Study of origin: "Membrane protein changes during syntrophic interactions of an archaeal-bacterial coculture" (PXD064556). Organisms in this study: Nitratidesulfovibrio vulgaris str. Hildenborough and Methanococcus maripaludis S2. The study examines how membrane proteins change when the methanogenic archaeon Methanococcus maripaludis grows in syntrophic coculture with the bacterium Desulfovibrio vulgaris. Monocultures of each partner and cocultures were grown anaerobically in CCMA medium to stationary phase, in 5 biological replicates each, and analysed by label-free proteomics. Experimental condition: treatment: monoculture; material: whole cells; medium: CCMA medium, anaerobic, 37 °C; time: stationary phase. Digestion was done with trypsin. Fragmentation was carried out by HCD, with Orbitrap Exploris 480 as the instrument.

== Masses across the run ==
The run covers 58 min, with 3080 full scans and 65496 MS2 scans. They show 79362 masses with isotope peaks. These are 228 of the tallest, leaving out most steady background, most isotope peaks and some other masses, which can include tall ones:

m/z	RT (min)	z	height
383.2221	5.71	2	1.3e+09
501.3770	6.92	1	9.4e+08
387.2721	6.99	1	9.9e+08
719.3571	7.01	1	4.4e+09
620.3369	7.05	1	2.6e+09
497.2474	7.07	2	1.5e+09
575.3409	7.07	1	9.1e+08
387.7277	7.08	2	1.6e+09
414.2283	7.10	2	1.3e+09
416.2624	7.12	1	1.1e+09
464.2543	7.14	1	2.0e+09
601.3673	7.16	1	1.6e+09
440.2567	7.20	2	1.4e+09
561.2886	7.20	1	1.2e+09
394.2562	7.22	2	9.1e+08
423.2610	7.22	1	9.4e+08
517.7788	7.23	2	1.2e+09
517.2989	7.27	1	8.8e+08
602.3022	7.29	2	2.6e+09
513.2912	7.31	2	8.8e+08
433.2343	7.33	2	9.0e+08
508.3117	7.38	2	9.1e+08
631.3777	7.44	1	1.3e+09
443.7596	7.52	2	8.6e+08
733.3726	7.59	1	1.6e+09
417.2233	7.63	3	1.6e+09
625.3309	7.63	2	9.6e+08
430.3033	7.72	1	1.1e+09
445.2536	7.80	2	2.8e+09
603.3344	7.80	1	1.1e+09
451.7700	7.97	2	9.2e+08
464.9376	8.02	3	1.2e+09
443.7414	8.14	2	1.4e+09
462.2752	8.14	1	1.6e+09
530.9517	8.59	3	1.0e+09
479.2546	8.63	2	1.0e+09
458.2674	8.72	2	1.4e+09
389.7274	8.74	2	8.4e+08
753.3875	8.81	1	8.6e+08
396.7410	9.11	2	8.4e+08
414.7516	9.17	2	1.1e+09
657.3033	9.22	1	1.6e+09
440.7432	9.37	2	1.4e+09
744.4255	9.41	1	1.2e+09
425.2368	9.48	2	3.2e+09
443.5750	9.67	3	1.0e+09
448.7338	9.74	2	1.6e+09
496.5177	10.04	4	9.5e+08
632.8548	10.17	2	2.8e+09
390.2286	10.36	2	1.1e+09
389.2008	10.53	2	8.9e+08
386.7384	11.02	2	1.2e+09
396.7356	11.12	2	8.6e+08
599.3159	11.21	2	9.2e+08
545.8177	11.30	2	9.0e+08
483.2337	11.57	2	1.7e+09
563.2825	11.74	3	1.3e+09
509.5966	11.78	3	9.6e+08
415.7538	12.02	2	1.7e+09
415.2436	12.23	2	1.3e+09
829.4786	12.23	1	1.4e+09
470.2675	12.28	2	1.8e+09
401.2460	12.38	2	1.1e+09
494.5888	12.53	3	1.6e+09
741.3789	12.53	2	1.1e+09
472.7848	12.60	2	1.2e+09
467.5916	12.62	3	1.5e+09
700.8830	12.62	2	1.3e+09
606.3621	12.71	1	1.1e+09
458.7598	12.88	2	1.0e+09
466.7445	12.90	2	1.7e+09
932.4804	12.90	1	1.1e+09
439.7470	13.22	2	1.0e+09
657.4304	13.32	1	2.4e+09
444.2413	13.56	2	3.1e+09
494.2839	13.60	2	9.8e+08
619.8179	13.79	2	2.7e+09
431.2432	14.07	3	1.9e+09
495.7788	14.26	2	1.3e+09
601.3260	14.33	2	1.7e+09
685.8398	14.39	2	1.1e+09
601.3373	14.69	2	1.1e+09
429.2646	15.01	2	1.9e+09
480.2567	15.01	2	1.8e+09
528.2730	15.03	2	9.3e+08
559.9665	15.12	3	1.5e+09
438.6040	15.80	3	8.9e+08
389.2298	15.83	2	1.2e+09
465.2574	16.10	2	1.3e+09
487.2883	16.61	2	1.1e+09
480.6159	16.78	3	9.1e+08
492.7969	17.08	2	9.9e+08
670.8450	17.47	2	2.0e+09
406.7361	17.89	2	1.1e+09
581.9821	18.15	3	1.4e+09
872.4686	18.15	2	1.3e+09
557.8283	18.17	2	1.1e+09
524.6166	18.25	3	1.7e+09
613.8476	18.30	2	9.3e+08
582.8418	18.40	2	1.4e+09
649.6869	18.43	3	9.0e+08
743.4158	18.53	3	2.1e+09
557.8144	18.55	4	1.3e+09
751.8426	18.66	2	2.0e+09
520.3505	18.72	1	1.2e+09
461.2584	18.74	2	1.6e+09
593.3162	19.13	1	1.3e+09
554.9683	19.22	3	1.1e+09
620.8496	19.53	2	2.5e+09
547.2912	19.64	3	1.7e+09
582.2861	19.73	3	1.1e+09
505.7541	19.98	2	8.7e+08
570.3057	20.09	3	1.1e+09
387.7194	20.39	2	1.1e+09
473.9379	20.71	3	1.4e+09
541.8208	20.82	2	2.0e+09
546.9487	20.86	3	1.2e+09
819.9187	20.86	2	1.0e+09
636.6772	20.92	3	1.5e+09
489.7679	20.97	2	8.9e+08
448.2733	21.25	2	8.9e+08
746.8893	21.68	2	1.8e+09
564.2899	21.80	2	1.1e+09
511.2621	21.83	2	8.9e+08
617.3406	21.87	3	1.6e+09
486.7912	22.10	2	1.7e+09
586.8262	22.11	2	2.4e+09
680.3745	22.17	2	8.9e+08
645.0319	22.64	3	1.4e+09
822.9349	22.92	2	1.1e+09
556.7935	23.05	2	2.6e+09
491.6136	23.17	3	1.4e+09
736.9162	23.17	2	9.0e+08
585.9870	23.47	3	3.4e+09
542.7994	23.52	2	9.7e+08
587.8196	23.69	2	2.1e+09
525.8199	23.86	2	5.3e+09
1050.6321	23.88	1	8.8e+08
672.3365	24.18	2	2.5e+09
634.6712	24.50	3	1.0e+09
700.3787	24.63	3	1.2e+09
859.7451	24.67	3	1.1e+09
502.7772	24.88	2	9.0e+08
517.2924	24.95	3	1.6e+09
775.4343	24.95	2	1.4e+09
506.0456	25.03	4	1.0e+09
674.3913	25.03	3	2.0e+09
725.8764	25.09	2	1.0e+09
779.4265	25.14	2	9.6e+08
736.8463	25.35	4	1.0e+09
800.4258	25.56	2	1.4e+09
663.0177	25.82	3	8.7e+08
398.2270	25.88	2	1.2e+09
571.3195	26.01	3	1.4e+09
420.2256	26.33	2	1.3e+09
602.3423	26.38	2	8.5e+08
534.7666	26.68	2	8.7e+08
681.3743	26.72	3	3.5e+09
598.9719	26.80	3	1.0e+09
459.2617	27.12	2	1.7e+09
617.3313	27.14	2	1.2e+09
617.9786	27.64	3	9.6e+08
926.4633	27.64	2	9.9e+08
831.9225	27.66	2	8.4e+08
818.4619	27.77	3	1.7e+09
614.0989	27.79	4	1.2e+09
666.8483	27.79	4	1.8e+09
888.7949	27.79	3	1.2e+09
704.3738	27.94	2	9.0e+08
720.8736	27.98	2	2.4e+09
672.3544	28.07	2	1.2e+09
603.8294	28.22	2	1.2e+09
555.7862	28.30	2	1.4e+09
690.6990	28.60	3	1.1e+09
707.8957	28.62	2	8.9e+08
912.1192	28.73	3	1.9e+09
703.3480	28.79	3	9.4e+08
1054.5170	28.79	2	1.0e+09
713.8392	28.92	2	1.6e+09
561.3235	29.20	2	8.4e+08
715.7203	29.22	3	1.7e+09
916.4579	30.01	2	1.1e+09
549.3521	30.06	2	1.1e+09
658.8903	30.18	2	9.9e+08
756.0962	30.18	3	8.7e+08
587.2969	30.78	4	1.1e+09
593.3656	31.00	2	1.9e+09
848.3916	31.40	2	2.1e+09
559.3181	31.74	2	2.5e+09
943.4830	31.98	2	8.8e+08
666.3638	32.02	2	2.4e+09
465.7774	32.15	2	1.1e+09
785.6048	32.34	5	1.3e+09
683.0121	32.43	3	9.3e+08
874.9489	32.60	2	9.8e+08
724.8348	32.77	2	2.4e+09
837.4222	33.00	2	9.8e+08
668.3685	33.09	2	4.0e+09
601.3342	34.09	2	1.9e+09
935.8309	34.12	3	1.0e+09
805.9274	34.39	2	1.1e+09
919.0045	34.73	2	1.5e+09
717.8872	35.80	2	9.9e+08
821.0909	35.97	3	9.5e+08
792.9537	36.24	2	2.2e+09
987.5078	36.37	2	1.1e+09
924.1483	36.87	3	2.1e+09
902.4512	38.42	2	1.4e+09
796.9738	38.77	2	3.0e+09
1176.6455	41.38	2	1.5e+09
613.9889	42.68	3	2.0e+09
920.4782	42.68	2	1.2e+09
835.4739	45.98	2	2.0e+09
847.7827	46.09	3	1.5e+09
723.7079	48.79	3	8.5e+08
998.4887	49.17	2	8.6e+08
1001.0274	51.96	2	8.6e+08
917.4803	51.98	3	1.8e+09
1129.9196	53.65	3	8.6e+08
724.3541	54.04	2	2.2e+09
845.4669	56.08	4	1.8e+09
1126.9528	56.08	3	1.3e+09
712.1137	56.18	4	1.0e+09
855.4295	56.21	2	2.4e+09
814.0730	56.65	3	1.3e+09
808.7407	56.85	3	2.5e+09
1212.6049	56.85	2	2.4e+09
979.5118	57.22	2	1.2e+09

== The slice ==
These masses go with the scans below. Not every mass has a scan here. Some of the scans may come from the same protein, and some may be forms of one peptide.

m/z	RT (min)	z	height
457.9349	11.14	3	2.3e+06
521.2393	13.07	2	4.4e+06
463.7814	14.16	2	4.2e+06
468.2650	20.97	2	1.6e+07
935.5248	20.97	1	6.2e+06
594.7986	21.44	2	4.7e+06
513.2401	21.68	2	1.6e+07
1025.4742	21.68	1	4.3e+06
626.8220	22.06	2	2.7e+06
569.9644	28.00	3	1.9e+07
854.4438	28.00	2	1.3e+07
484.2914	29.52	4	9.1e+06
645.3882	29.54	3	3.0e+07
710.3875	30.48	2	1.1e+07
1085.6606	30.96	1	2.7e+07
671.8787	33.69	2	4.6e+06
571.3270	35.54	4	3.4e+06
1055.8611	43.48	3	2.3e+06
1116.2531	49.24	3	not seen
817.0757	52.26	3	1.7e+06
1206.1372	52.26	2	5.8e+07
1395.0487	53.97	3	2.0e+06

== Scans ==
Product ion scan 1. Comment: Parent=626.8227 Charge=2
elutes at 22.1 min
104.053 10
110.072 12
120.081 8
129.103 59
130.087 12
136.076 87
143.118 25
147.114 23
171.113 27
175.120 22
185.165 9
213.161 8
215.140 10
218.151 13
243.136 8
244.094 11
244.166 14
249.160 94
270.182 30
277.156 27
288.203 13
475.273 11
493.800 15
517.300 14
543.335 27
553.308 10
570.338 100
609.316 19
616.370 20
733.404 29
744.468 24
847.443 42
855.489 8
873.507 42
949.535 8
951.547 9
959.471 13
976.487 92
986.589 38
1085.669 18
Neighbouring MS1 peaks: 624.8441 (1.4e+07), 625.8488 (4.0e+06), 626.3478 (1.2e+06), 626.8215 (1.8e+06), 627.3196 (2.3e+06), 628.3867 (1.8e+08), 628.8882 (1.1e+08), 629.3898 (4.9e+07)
Likeliest peptide: YIENYPANLR
Reliability: confident
Protein: Uncharacterized protein MMP1471 (MMP1471, Q6LX81)
Assigned peaks:
104.053 10 ?
110.072 12 ?
120.081 8 ?
129.103 59 ?
130.087 12 ?
136.076 87 imm. Y
143.118 25 ?
147.114 23 ?
171.113 27 ?
175.120 22 y1
185.165 9 ?
213.161 8 ?
215.140 10 internal IE-CO
218.151 13 ?
243.136 8 internal IE
244.094 11 internal EN
244.166 14 ?
249.160 94 a2
270.182 30 ?
277.156 27 b2
288.203 13 y2
475.273 11 ?
493.800 15 ?
517.300 14 ?
543.335 27 ?
553.308 10 y5-NH3
570.338 100 y5
609.316 19 ?
616.370 20 ?
733.404 29 y6
744.468 24 ?
847.443 42 y7
855.489 8 ?
873.507 42 ?
949.535 8 ?
951.547 9 ?
959.471 13 y8-NH3
976.487 92 y8
986.589 38 ?
1085.669 18 ?

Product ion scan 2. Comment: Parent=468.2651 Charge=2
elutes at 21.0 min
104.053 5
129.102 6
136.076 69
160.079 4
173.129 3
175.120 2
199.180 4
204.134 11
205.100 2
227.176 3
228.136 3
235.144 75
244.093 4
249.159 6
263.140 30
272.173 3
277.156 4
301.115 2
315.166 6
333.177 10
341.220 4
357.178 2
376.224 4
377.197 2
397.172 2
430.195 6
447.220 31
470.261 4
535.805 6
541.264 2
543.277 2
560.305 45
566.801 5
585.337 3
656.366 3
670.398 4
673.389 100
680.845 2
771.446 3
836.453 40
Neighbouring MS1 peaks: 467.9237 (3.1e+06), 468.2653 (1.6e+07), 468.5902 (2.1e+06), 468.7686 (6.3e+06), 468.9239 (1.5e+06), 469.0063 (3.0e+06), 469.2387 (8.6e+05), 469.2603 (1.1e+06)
Likeliest peptide: VYLLNEGK
Reliability: confident
Protein: Energy-coupling factor transporter ATP-binding protein EcfA (ecfA, Q6LX68)
Assigned peaks:
104.053 5 ?
129.102 6 y1-H2O
136.076 69 imm. Y
160.079 4 ?
173.129 3 ?
175.120 2 ?
199.180 4 internal LL-CO
204.134 11 y2
205.100 2 ?
227.176 3 internal LL
228.136 3 internal LN
235.144 75 a2
244.093 4 internal NE
249.159 6 internal YL-CO
263.140 30 b2
272.173 3 ?
277.156 4 internal YL
301.115 2 internal NEG
315.166 6 y3-H2O
333.177 10 y3
341.220 4 internal LLN
357.178 2 internal LNE
376.224 4 b3
377.197 2 ?
397.172 2 ?
430.195 6 y4-NH3
447.220 31 y4
470.261 4 internal LLNE
535.805 6 ?
541.264 2 ?
543.277 2 y5-NH3
560.305 45 y5
566.801 5 ?
585.337 3 b5-H2O
656.366 3 y6-NH3
670.398 4 ?
673.389 100 y6
680.845 2 ?
771.446 3 ?
836.453 40 y7

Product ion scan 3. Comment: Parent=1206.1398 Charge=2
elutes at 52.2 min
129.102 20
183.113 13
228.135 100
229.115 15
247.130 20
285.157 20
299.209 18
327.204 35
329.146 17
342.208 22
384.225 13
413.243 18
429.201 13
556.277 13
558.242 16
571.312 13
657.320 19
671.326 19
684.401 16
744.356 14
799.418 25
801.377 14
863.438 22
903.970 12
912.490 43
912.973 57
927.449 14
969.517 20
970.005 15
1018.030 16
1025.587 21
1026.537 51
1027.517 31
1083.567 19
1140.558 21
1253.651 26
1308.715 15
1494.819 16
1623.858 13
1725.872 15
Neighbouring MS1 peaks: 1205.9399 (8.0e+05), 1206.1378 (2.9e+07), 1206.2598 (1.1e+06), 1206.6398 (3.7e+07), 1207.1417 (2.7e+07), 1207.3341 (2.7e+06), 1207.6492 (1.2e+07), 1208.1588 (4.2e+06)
Likeliest peptide: GAVVGGDTSGPEILKIEEALDLID
Reliability: confident
Protein: Translation initiation factor 6 (eif6, Q6M156)
Assigned peaks:
129.102 20 ?
183.113 13 ?
228.135 100 b3
229.115 15 y2-H2O
247.130 20 y2
285.157 20 ?
299.209 18 a4
327.204 35 b4
329.146 17 internal VGGD
342.208 22 y3-H2O
384.225 13 b5
413.243 18 internal ALDL
429.201 13 internal EALD
556.277 13 b7
558.242 16 ?
571.312 13 ?
657.320 19 b8
671.326 19 ?
684.401 16 ?
744.356 14 b9
799.418 25 ?
801.377 14 b10
863.438 22 ?
903.970 12 b19-NH3++
912.490 43 b19++
912.973 57 ?
927.449 14 ?
969.517 20 ?
970.005 15 ?
1018.030 16 b21-NH3++
1025.587 21 ?
1026.537 51 b21++
1027.517 31 ?
1083.567 19 y21-H2O++
1140.558 21 b13
1253.651 26 b14
1308.715 15 ?
1494.819 16 b16
1623.858 13 b17
1725.872 15 ?

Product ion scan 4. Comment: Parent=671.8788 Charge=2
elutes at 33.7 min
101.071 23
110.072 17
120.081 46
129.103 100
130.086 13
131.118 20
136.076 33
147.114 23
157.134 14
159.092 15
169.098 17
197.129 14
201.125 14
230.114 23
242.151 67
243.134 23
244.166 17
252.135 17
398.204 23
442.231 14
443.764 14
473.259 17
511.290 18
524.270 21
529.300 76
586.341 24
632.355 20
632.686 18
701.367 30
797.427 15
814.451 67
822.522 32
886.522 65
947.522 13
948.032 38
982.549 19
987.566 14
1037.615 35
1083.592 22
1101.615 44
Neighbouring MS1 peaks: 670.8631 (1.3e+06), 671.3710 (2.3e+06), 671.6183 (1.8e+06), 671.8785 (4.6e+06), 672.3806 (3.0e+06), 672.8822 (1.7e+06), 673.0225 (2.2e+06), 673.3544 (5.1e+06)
Likeliest peptide: MKNVLDIPATQL
Reliability: confident
Protein: Translation initiation factor 6 (eif6, Q6M156)
Assigned peaks:
101.071 23 imm. Q
110.072 17 ?
120.081 46 ?
129.103 100 ?
130.086 13 ?
131.118 20 ?
136.076 33 ?
147.114 23 ?
157.134 14 ?
159.092 15 ?
169.098 17 ?
197.129 14 ?
201.125 14 ?
230.114 23 ?
242.151 67 y2-H2O
243.134 23 y2-NH3
244.166 17 ?
252.135 17 ?
398.204 23 internal PATQ
442.231 14 internal NVLD
443.764 14 ?
473.259 17 b4
511.290 18 y5-H2O
524.270 21 ?
529.300 76 y5
586.341 24 b5
632.355 20 ?
632.686 18 ?
701.367 30 b6
797.427 15 b7-NH3
814.451 67 b7
822.522 32 ?
886.522 65 ?
947.522 13 ?
948.032 38 ?
982.549 19 b9
987.566 14 ?
1037.615 35 ?
1083.592 22 b10
1101.615 44 ?

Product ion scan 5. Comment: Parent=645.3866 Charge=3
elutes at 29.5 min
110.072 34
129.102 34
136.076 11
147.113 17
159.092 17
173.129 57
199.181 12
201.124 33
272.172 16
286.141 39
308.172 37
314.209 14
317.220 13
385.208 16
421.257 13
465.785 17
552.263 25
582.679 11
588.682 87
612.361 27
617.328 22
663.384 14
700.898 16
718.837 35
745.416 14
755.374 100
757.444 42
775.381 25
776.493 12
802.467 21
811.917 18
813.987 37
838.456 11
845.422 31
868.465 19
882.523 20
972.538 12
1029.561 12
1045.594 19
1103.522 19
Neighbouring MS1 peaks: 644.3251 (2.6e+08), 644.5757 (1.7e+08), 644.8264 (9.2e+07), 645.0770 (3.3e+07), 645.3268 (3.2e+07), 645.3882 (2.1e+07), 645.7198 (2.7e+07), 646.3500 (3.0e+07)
Likeliest peptide: VAHLIELLDKEDKLGIK
Reliability: confident
Protein: Energy-coupling factor transporter ATP-binding protein EcfA (ecfA, Q6LX68)
Assigned peaks:
110.072 34 imm. H
129.102 34 y1-H2O
136.076 11 ?
147.113 17 y1
159.092 17 ?
173.129 57 ?
199.181 12 ?
201.124 33 ?
272.172 16 ?
286.141 39 ?
308.172 37 b3
314.209 14 ?
317.220 13 y3
385.208 16 ?
421.257 13 b4
465.785 17 y8++
552.263 25 ?
582.679 11 ?
588.682 87 y15+++
612.361 27 y16+++
617.328 22 ?
663.384 14 b6
700.898 16 y12++
718.837 35 ?
745.416 14 ?
755.374 100 ?
757.444 42 y13++
775.381 25 ?
776.493 12 ?
802.467 21 y7
811.917 18 ?
813.987 37 y14++
838.456 11 ?
845.422 31 ?
868.465 19 ?
882.523 20 y15++
972.538 12 ?
1029.561 12 ?
1045.594 19 y9
1103.522 19 ?
Likely co-fragmented peptide: ADVVLFWGSNPMHAHPR [z=3] - y2 272.172, b3 286.141, b4 385.208, y5 617.328, y7 845.422, y10 1103.522

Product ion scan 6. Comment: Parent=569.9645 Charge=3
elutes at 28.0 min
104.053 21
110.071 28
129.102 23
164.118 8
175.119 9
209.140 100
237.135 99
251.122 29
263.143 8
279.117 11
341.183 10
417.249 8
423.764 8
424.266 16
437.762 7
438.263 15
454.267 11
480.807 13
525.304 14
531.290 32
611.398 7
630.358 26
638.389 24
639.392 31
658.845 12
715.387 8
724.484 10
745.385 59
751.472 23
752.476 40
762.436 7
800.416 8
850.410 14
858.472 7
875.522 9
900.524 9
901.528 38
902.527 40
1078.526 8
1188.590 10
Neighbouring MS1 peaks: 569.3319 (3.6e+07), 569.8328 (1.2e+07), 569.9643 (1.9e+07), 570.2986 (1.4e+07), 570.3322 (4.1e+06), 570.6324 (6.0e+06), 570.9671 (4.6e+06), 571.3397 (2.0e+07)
Likeliest peptide: MFLKENSLDVNLER
Reliability: confident
Protein: Translation initiation factor 6 (eif6, Q6M156)
Assigned peaks:
104.053 21 imm. M
110.071 28 ?
129.102 23 ?
164.118 8 ?
175.119 9 y1
209.140 100 ?
237.135 99 ?
251.122 29 a2
263.143 8 ?
279.117 11 b2
341.183 10 ?
417.249 8 y3
423.764 8 ?
424.266 16 ?
437.762 7 ?
438.263 15 ?
454.267 11 ?
480.807 13 ?
525.304 14 ?
531.290 32 y4
611.398 7 ?
630.358 26 y5
638.389 24 ?
639.392 31 ?
658.845 12 y11++
715.387 8 y12++
724.484 10 ?
745.385 59 y6
751.472 23 ?
752.476 40 ?
762.436 7 ?
800.416 8 ?
850.410 14 b7
858.472 7 y7
875.522 9 ?
900.524 9 ?
901.528 38 ?
902.527 40 ?
1078.526 8 b9
1188.590 10 y10

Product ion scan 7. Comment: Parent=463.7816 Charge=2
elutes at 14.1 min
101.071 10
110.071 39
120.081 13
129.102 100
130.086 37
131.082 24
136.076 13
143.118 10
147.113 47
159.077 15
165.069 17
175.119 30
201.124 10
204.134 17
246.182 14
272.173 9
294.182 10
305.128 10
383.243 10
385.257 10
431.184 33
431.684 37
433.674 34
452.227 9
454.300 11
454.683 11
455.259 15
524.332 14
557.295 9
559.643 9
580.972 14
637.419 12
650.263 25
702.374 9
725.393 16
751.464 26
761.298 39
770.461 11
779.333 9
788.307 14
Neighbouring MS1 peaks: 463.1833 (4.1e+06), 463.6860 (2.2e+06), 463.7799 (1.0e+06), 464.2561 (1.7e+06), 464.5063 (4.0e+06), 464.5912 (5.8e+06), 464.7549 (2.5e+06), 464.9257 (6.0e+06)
Likeliest peptide: SANLRLPR
Reliability: confident
Protein: Energy-coupling factor transporter ATP-binding protein EcfA (ecfA, Q6LX68)
Assigned peaks:
101.071 10 ?
110.071 39 ?
120.081 13 ?
129.102 100 ?
130.086 37 ?
131.082 24 a2
136.076 13 ?
143.118 10 ?
147.113 47 ?
159.077 15 b2
165.069 17 ?
175.119 30 y1
201.124 10 ?
204.134 17 ?
246.182 14 ?
272.173 9 y2
294.182 10 ?
305.128 10 ?
383.243 10 ?
385.257 10 y3
431.184 33 ?
431.684 37 ?
433.674 34 ?
452.227 9 ?
454.300 11 ?
454.683 11 ?
455.259 15 parent-NH3++
524.332 14 y4-NH3
557.295 9 ?
559.643 9 ?
580.972 14 ?
637.419 12 y5-NH3
650.263 25 ?
702.374 9 ?
725.393 16 ?
751.464 26 y6-NH3
761.298 39 ?
770.461 11 ?
779.333 9 ?
788.307 14 ?

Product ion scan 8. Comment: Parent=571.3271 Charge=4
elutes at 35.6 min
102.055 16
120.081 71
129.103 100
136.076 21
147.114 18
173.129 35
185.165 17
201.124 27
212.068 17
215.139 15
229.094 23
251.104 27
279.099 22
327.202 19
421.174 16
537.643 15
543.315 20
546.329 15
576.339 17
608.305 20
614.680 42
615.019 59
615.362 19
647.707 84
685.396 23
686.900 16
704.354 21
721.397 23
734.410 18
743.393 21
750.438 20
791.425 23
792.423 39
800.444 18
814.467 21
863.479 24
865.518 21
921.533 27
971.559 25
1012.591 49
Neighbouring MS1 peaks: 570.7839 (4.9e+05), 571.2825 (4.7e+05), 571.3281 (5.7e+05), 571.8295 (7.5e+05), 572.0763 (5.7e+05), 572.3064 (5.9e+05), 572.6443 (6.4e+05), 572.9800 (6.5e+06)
Likeliest peptide: NNIVDVQKLIEALKDEKNAK
Reliability: fairly confident
Protein: Uncharacterized protein MMP1471 (MMP1471, Q6LX81)
Assigned peaks:
102.055 16 imm. E
120.081 71 ?
129.103 100 y1-H2O
136.076 21 ?
147.114 18 y1
173.129 35 ?
185.165 17 ?
201.124 27 y2-NH3
212.068 17 b2-NH3
215.139 15 ?
229.094 23 b2
251.104 27 ?
279.099 22 ?
327.202 19 internal NIV
421.174 16 ?
537.643 15 ?
543.315 20 y14+++
546.329 15 ?
576.339 17 y15+++
608.305 20 ?
614.680 42 y16+++
615.019 59 y16+++ isotope
615.362 19 ?
647.707 84 y17+++
685.396 23 y18+++
686.900 16 ?
704.354 21 y6
721.397 23 ?
734.410 18 ?
743.393 21 ?
750.438 20 y13++
791.425 23 ?
792.423 39 ?
800.444 18 ?
814.467 21 y14++
863.479 24 ?
865.518 21 ?
921.533 27 ?
971.559 25 ?
1012.591 49 ?

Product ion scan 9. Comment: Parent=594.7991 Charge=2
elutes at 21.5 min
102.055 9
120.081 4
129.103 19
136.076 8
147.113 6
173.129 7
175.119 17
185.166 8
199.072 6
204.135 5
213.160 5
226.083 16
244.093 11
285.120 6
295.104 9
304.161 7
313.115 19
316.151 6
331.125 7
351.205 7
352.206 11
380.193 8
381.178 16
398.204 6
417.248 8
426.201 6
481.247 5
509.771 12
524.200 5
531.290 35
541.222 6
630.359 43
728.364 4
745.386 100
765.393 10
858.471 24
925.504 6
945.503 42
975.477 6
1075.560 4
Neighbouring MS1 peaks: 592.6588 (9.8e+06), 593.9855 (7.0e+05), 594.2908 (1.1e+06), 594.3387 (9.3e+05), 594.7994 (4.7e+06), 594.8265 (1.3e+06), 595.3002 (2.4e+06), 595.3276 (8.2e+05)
Against scan 6, the neutral mass is about 519.29 Da lighter. The peaks in common include that scan's y1, y3, y4, y5, y6 and y7. Shifted by that mass: scan 6's b7 to 331.125 (b3 here).
Likeliest peptide: ENSLDVNLER
Reliability: confident
Protein: Translation initiation factor 6 (eif6, Q6M156)
Assigned peaks:
102.055 9 a1
120.081 4 ?
129.103 19 ?
136.076 8 ?
147.113 6 ?
173.129 7 ?
175.119 17 y1
185.166 8 ?
199.072 6 ?
204.135 5 ?
213.160 5 ?
226.083 16 b2-H2O
244.093 11 b2
285.120 6 ?
295.104 9 ?
304.161 7 y2
313.115 19 b3-H2O
316.151 6 internal SLD
331.125 7 b3
351.205 7 ?
352.206 11 ?
380.193 8 ?
381.178 16 ?
398.204 6 ?
417.248 8 y3
426.201 6 b4-H2O
481.247 5 ?
509.771 12 ?
524.200 5 ?
531.290 35 y4
541.222 6 b5-H2O
630.359 43 y5
728.364 4 y6-NH3
745.386 100 y6
765.393 10 ?
858.471 24 y7
925.504 6 ?
945.503 42 y8
975.477 6 ?
1075.560 4 ?

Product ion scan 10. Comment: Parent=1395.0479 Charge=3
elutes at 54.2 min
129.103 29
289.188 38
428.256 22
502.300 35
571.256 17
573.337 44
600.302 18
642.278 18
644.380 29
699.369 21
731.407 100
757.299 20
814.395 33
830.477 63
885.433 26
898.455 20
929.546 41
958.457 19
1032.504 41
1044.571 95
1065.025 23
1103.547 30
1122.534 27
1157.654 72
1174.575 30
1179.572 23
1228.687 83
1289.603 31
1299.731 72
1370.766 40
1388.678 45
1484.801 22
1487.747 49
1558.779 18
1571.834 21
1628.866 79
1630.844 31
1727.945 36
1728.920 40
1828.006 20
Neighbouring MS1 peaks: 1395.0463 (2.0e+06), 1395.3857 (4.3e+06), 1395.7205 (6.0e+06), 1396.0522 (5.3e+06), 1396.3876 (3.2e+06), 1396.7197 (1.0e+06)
Likeliest peptide: no confident match

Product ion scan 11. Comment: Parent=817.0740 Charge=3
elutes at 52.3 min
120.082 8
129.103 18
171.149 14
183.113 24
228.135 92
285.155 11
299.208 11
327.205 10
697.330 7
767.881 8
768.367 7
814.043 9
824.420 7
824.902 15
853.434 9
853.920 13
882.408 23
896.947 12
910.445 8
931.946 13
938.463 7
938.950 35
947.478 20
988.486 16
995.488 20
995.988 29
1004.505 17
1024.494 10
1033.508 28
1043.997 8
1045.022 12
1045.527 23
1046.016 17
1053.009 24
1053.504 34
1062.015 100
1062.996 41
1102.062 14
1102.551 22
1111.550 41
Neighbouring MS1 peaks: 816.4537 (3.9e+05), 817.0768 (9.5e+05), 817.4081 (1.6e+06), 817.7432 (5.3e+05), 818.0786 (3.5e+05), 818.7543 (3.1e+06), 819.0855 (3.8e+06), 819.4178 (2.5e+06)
Likeliest peptide: GAVVGGDTSGPEILKIEEALDLID, carrying a calcium ion in place of two protons (+37.947 Da) at an undetermined site
Reliability: tentative
Protein: Translation initiation factor 6 (eif6, Q6M156), if the peptide is right
Assigned peaks:
120.082 8 ?
129.103 18 ?
171.149 14 ?
183.113 24 ?
228.135 92 b3
285.155 11 ?
299.208 11 a4
327.205 10 b4
697.330 7 ?
767.881 8 y13-NH3++
768.367 7 ?
814.043 9 ?
824.420 7 ?
824.902 15 ?
853.434 9 y15++
853.920 13 ?
882.408 23 ?
896.947 12 y16++
910.445 8 ?
931.946 13 ?
938.463 7 y17-H2O++
938.950 35 y17-NH3++
947.478 20 y17++
988.486 16 ?
995.488 20 ?
995.988 29 y18-H2O++
1004.505 17 ?
1024.494 10 y19-H2O++
1033.508 28 y19++
1043.997 8 ?
1045.022 12 ?
1045.527 23 b21++
1046.016 17 ?
1053.009 24 y20-H2O++
1053.504 34 y20-NH3++
1062.015 100 y20++
1062.996 41 ?
1102.062 14 b22++
1102.551 22 y21-H2O++
1111.550 41 y21++

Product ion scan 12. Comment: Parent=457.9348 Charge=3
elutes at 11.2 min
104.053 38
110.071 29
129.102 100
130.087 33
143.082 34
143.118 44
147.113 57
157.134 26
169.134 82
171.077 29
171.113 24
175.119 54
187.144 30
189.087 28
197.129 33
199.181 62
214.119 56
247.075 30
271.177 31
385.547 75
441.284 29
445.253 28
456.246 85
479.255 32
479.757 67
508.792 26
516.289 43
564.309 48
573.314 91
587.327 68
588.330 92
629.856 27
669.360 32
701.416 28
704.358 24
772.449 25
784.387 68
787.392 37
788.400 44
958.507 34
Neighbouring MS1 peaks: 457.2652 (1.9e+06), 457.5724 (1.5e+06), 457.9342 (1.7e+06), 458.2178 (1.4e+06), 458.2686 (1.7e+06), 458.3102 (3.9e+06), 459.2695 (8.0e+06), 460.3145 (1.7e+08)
Likeliest peptide: LIEALKDEKNAK
Reliability: fairly confident
Protein: Uncharacterized protein MMP1471 (MMP1471, Q6LX81)
Assigned peaks:
104.053 38 ?
110.071 29 ?
129.102 100 y1-H2O
130.087 33 y1-NH3
143.082 34 ?
143.118 44 ?
147.113 57 y1
157.134 26 ?
169.134 82 ?
171.077 29 ?
171.113 24 ?
175.119 54 ?
187.144 30 ?
189.087 28 ?
197.129 33 ?
199.181 62 a2
214.119 56 ?
247.075 30 ?
271.177 31 ?
385.547 75 ?
441.284 29 ?
445.253 28 ?
456.246 85 ?
479.255 32 ?
479.757 67 ?
508.792 26 y9++
516.289 43 ?
564.309 48 y10-H2O++
573.314 91 y10++
587.327 68 ?
588.330 92 ?
629.856 27 y11++
669.360 32 ?
701.416 28 ?
704.358 24 y6
772.449 25 ?
784.387 68 ?
787.392 37 ?
788.400 44 ?
958.507 34 ?
Likely co-fragmented peptide: AAAIAAGVNR [z=2] - b2 143.082, y1 175.119, b3 214.119, y4 445.253, y5 516.289, y6 587.327

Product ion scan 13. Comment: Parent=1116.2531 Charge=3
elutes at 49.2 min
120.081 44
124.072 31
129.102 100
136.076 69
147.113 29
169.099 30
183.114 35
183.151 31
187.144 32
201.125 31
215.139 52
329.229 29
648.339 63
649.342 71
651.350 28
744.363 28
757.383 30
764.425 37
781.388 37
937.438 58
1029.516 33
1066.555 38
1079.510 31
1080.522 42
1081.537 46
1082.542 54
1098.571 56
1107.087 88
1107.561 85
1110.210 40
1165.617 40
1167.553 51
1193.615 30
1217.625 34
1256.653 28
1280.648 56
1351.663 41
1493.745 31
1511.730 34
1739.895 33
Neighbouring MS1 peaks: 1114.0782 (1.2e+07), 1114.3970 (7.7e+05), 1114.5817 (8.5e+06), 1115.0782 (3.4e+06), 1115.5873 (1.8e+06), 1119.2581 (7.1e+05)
Likeliest peptide: no peptide assigned

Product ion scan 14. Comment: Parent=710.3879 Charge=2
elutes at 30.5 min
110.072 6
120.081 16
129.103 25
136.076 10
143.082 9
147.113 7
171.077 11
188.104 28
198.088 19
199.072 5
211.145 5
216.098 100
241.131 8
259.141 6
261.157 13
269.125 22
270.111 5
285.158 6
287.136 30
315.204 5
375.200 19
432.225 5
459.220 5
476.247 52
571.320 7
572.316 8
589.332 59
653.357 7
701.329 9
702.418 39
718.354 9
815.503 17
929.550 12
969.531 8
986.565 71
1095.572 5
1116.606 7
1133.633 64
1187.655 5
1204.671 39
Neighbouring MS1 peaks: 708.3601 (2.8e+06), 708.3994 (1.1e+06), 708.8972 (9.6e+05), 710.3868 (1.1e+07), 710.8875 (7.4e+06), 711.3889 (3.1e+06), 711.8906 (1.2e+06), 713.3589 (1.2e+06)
Likeliest peptide: NTAFGNLILTNNK
Reliability: confident
Protein: Translation initiation factor 6 (eif6, Q6M156)
Assigned peaks:
110.072 6 ?
120.081 16 imm. F
129.103 25 y1-H2O
136.076 10 ?
143.082 9 ?
147.113 7 y1
171.077 11 ?
188.104 28 a2
198.088 19 b2-H2O
199.072 5 b2-NH3
211.145 5 ?
216.098 100 b2
241.131 8 ?
259.141 6 a3
261.157 13 y2
269.125 22 b3-H2O
270.111 5 b3-NH3
285.158 6 internal GNL
287.136 30 b3
315.204 5 ?
375.200 19 y3
432.225 5 internal FGNL
459.220 5 y4-NH3
476.247 52 y4
571.320 7 y5-H2O
572.316 8 ?
589.332 59 y5
653.357 7 y12++
701.329 9 b7-NH3
702.418 39 y6
718.354 9 b7
815.503 17 y7
929.550 12 y8
969.531 8 y9-NH3
986.565 71 y9
1095.572 5 ?
1116.606 7 y10-NH3
1133.633 64 y10
1187.655 5 y11-NH3
1204.671 39 y11

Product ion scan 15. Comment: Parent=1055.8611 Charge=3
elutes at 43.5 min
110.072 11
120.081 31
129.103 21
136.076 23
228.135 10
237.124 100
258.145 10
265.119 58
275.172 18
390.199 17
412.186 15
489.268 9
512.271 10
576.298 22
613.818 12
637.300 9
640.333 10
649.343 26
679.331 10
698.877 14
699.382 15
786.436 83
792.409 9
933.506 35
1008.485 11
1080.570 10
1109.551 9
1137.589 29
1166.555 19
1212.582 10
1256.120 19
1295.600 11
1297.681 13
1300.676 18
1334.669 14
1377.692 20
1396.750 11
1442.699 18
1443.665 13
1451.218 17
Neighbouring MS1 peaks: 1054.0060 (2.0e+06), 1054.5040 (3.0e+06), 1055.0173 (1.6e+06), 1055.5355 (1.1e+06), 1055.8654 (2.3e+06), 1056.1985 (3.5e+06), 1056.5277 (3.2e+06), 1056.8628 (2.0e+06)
Likeliest peptide: TYFSGVSTLGVHSLATEDYGFFPLSVDQK
Reliability: fairly confident
Protein: Translation initiation factor 6 (eif6, Q6M156)
Assigned peaks:
110.072 11 imm. H
120.081 31 imm. F
129.103 21 y1-H2O
136.076 23 imm. Y
228.135 10 ?
237.124 100 a2
258.145 10 y2-NH3
265.119 58 b2
275.172 18 y2
390.199 17 y3
412.186 15 b3
489.268 9 y4
512.271 10 internal PLSVD
576.298 22 y5
613.818 12 ?
637.300 9 b6-H2O
640.333 10 internal PLSVDQ
649.343 26 ?
679.331 10 ?
698.877 14 ?
699.382 15 ?
786.436 83 y7
792.409 9 ?
933.506 35 y8
1008.485 11 ?
1080.570 10 y9
1109.551 9 ?
1137.589 29 y10
1166.555 19 ?
1212.582 10 ?
1256.120 19 y23++
1295.600 11 ?
1297.681 13 ?
1300.676 18 ?
1334.669 14 ?
1377.692 20 y26++
1396.750 11 ?
1442.699 18 y27-NH3++
1443.665 13 ?
1451.218 17 y27++

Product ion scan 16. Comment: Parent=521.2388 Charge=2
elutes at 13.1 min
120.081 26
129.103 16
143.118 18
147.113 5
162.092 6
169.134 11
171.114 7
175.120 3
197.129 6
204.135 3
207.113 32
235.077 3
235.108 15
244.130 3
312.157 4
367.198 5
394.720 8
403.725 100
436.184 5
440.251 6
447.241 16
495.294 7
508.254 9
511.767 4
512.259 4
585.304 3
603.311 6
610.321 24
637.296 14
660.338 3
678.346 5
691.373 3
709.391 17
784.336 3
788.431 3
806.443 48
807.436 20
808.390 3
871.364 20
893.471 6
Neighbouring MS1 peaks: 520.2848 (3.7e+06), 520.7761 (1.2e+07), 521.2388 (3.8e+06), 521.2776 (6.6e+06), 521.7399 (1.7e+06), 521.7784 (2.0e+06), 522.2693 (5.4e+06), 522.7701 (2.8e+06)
Likeliest peptide: AVSM(+15.99)EGFER
Reliability: confident
Protein: Energy-coupling factor transporter ATP-binding protein EcfA (ecfA, Q6LX68)
Assigned peaks:
120.081 26 imm. F
129.103 16 ?
143.118 18 a2
147.113 5 ?
162.092 6 ?
169.134 11 ?
171.114 7 b2
175.120 3 y1
197.129 6 ?
204.135 3 ?
207.113 32 ?
235.077 3 ?
235.108 15 ?
244.130 3 ?
312.157 4 ?
367.198 5 ?
394.720 8 ?
403.725 100 ?
436.184 5 y7++
440.251 6 ?
447.241 16 ?
495.294 7 ?
508.254 9 y4
511.767 4 ?
512.259 4 ?
585.304 3 ?
603.311 6 ?
610.321 24 ?
637.296 14 y5
660.338 3 ?
678.346 5 ?
691.373 3 ?
709.391 17 ?
784.336 3 y6
788.431 3 ?
806.443 48 ?
807.436 20 ?
808.390 3 ?
871.364 20 y7
893.471 6 ?

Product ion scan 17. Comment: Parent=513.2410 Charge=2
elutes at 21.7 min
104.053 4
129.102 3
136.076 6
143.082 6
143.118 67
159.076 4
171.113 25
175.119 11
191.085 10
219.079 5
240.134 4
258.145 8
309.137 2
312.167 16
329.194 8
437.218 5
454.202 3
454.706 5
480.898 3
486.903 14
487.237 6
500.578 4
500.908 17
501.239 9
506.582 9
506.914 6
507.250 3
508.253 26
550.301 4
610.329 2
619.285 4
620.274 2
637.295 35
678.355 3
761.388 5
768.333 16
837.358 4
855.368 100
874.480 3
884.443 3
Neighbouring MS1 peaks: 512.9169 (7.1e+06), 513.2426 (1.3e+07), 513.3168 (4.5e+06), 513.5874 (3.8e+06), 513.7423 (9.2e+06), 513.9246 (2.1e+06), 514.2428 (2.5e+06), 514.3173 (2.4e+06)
Compared with scan 16, the neutral mass is about 16.00 Da lighter. The peaks in common include scan 16's b2, y1, y4 and y5. Moved by the same mass: scan 16's y6 to 768.333, y7 to 855.368.
Likeliest peptide: AVSMEGFER
Reliability: confident
Protein: Energy-coupling factor transporter ATP-binding protein EcfA (ecfA, Q6LX68)
Assigned peaks:
104.053 4 imm. M
129.102 3 ?
136.076 6 ?
143.082 6 ?
143.118 67 a2
159.076 4 ?
171.113 25 b2
175.119 11 y1
191.085 10 internal SM-CO
219.079 5 internal SM
240.134 4 b3-H2O
258.145 8 b3
309.137 2 ?
312.167 16 ?
329.194 8 ?
437.218 5 ?
454.202 3 ?
454.706 5 ?
480.898 3 ?
486.903 14 ?
487.237 6 ?
500.578 4 ?
500.908 17 ?
501.239 9 ?
506.582 9 ?
506.914 6 ?
507.250 3 ?
508.253 26 y4
550.301 4 ?
610.329 2 ?
619.285 4 y5-H2O
620.274 2 y5-NH3
637.295 35 y5
678.355 3 ?
761.388 5 ?
768.333 16 y6
837.358 4 y7-H2O
855.368 100 y7
874.480 3 ?
884.443 3 ?

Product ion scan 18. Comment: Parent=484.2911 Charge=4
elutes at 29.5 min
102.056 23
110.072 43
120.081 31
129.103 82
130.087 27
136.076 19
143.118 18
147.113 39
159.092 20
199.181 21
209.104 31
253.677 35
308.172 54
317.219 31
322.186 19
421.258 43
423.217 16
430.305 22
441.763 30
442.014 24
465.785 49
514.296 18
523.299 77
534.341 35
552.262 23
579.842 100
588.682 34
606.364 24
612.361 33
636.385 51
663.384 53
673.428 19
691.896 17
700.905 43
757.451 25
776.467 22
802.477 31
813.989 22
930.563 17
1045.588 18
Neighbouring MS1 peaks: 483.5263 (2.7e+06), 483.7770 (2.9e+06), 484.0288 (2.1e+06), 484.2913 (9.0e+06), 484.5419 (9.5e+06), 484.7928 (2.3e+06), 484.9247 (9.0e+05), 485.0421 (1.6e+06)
The same neutral mass as scan 5, in a different charge state and at about the same time. Recurring here: scan 5's y3, y8++, y9, y12++, y13++, y14++, y15+++ and y16+++.
Likeliest peptide: VAHLIELLDKEDKLGIK
Reliability: confident
Protein: Energy-coupling factor transporter ATP-binding protein EcfA (ecfA, Q6LX68)
Assigned peaks:
102.056 23 imm. E
110.072 43 imm. H
120.081 31 ?
129.103 82 y1-H2O
130.087 27 y1-NH3
136.076 19 ?
143.118 18 a2
147.113 39 y1
159.092 20 ?
199.181 21 ?
209.104 31 internal AH
253.677 35 ?
308.172 54 b3
317.219 31 y3
322.186 19 internal AHL
421.258 43 b4
423.217 16 ?
430.305 22 y4
441.763 30 y15++++
442.014 24 y15++++ isotope
465.785 49 y8++
514.296 18 y9-H2O++
523.299 77 y9++
534.341 35 b5
552.262 23 ?
579.842 100 y10++
588.682 34 y15+++
606.364 24 ?
612.361 33 y16+++
636.385 51 y11++
663.384 53 b6
673.428 19 y6
691.896 17 y12-H2O++
700.905 43 y12++
757.451 25 y13++
776.467 22 b7
802.477 31 ?
813.989 22 y14++
930.563 17 y8
1045.588 18 y9

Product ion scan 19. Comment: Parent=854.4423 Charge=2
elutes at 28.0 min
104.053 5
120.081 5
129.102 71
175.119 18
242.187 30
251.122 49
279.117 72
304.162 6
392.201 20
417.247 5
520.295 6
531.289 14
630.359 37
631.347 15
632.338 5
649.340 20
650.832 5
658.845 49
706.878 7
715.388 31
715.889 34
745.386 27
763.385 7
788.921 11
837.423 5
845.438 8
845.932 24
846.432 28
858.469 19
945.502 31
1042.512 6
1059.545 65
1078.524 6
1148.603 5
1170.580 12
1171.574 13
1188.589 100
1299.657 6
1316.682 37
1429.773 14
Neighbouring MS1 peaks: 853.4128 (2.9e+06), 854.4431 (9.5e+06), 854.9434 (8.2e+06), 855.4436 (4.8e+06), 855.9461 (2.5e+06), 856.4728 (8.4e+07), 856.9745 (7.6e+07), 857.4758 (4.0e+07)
The same neutral mass as scan 6, in a different charge state and at about the same time. The peaks in common include scan 6's y3, y4, y5, y6, y7, y10, y11++ and y12++.
Likeliest peptide: MFLKENSLDVNLER
Reliability: confident
Protein: Translation initiation factor 6 (eif6, Q6M156)
Assigned peaks:
104.053 5 imm. M
120.081 5 imm. F
129.102 71 ?
175.119 18 y1
242.187 30 internal LK
251.122 49 a2
279.117 72 b2
304.162 6 y2
392.201 20 b3
417.247 5 y3
520.295 6 b4
531.289 14 y4
630.359 37 y5
631.347 15 ?
632.338 5 ?
649.340 20 b5
650.832 5 ?
658.845 49 y11++
706.878 7 y12-NH3++
715.388 31 y12++
715.889 34 y12++ isotope
745.386 27 y6
763.385 7 b6
788.921 11 y13++
837.423 5 ?
845.438 8 parent-H2O++
845.932 24 parent-NH3++
846.432 28 parent-NH3++ isotope
858.469 19 y7
945.502 31 y8
1042.512 6 y9-NH3
1059.545 65 y9
1078.524 6 b9
1148.603 5 ?
1170.580 12 y10-H2O
1171.574 13 y10-H2O isotope
1188.589 100 y10
1299.657 6 y11-NH3
1316.682 37 y11
1429.773 14 y12

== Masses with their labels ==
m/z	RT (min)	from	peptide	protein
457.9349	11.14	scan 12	LIEALKDEKNAK	MMP1471
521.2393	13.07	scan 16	AVSM(+15.99)EGFER	ecfA
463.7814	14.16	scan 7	SANLRLPR	ecfA
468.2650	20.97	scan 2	VYLLNEGK	ecfA
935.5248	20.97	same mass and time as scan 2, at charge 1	VYLLNEGK	ecfA
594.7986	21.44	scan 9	ENSLDVNLER	eif6
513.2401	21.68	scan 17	AVSMEGFER	ecfA
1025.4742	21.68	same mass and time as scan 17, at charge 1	AVSMEGFER	ecfA
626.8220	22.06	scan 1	YIENYPANLR	MMP1471
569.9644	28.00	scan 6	MFLKENSLDVNLER	eif6
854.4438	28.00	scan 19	MFLKENSLDVNLER	eif6
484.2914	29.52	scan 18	VAHLIELLDKEDKLGIK	ecfA
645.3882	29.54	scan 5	VAHLIELLDKEDKLGIK	ecfA
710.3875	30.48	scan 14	NTAFGNLILTNNK	eif6
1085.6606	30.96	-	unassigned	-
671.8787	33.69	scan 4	MKNVLDIPATQL	eif6
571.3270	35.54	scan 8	NNIVDVQKLIEALKDEKNAK	MMP1471
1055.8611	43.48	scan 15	TYFSGVSTLGVHSLATEDYGFFPLSVDQK	eif6
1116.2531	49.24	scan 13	unassigned	-
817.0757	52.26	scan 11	GAVVGGDTSGPEILKIEEALDLID with a calcium ion in place of two protons (+37.947 Da) (unlocalised) (only a guess)	eif6, if the peptide is right
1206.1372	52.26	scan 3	GAVVGGDTSGPEILKIEEALDLID	eif6
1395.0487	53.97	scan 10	unassigned	-

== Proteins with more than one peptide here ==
- Scans 1, 8 and 12: 3 peptides of Uncharacterized protein MMP1471 (MMP1471, Q6LX81). These scans cover residues 24-43 and 331-340 of its 349 residues.
- Scans 2, 5, 7, 16, 17 and 18: 4 peptides of Energy-coupling factor transporter ATP-binding protein EcfA (ecfA, Q6LX68). These scans cover residues 126-134, 209-216 and 235-259 of its 278 residues.
- Scans 3, 4, 6, 9, 14, 15 and 19: 6 peptides of Translation initiation factor 6 (eif6, Q6M156). These scans cover residues 5-33, 38-49, 84-97, 102-114 and 204-227 of its 227 residues. Scan 11 may belong here too.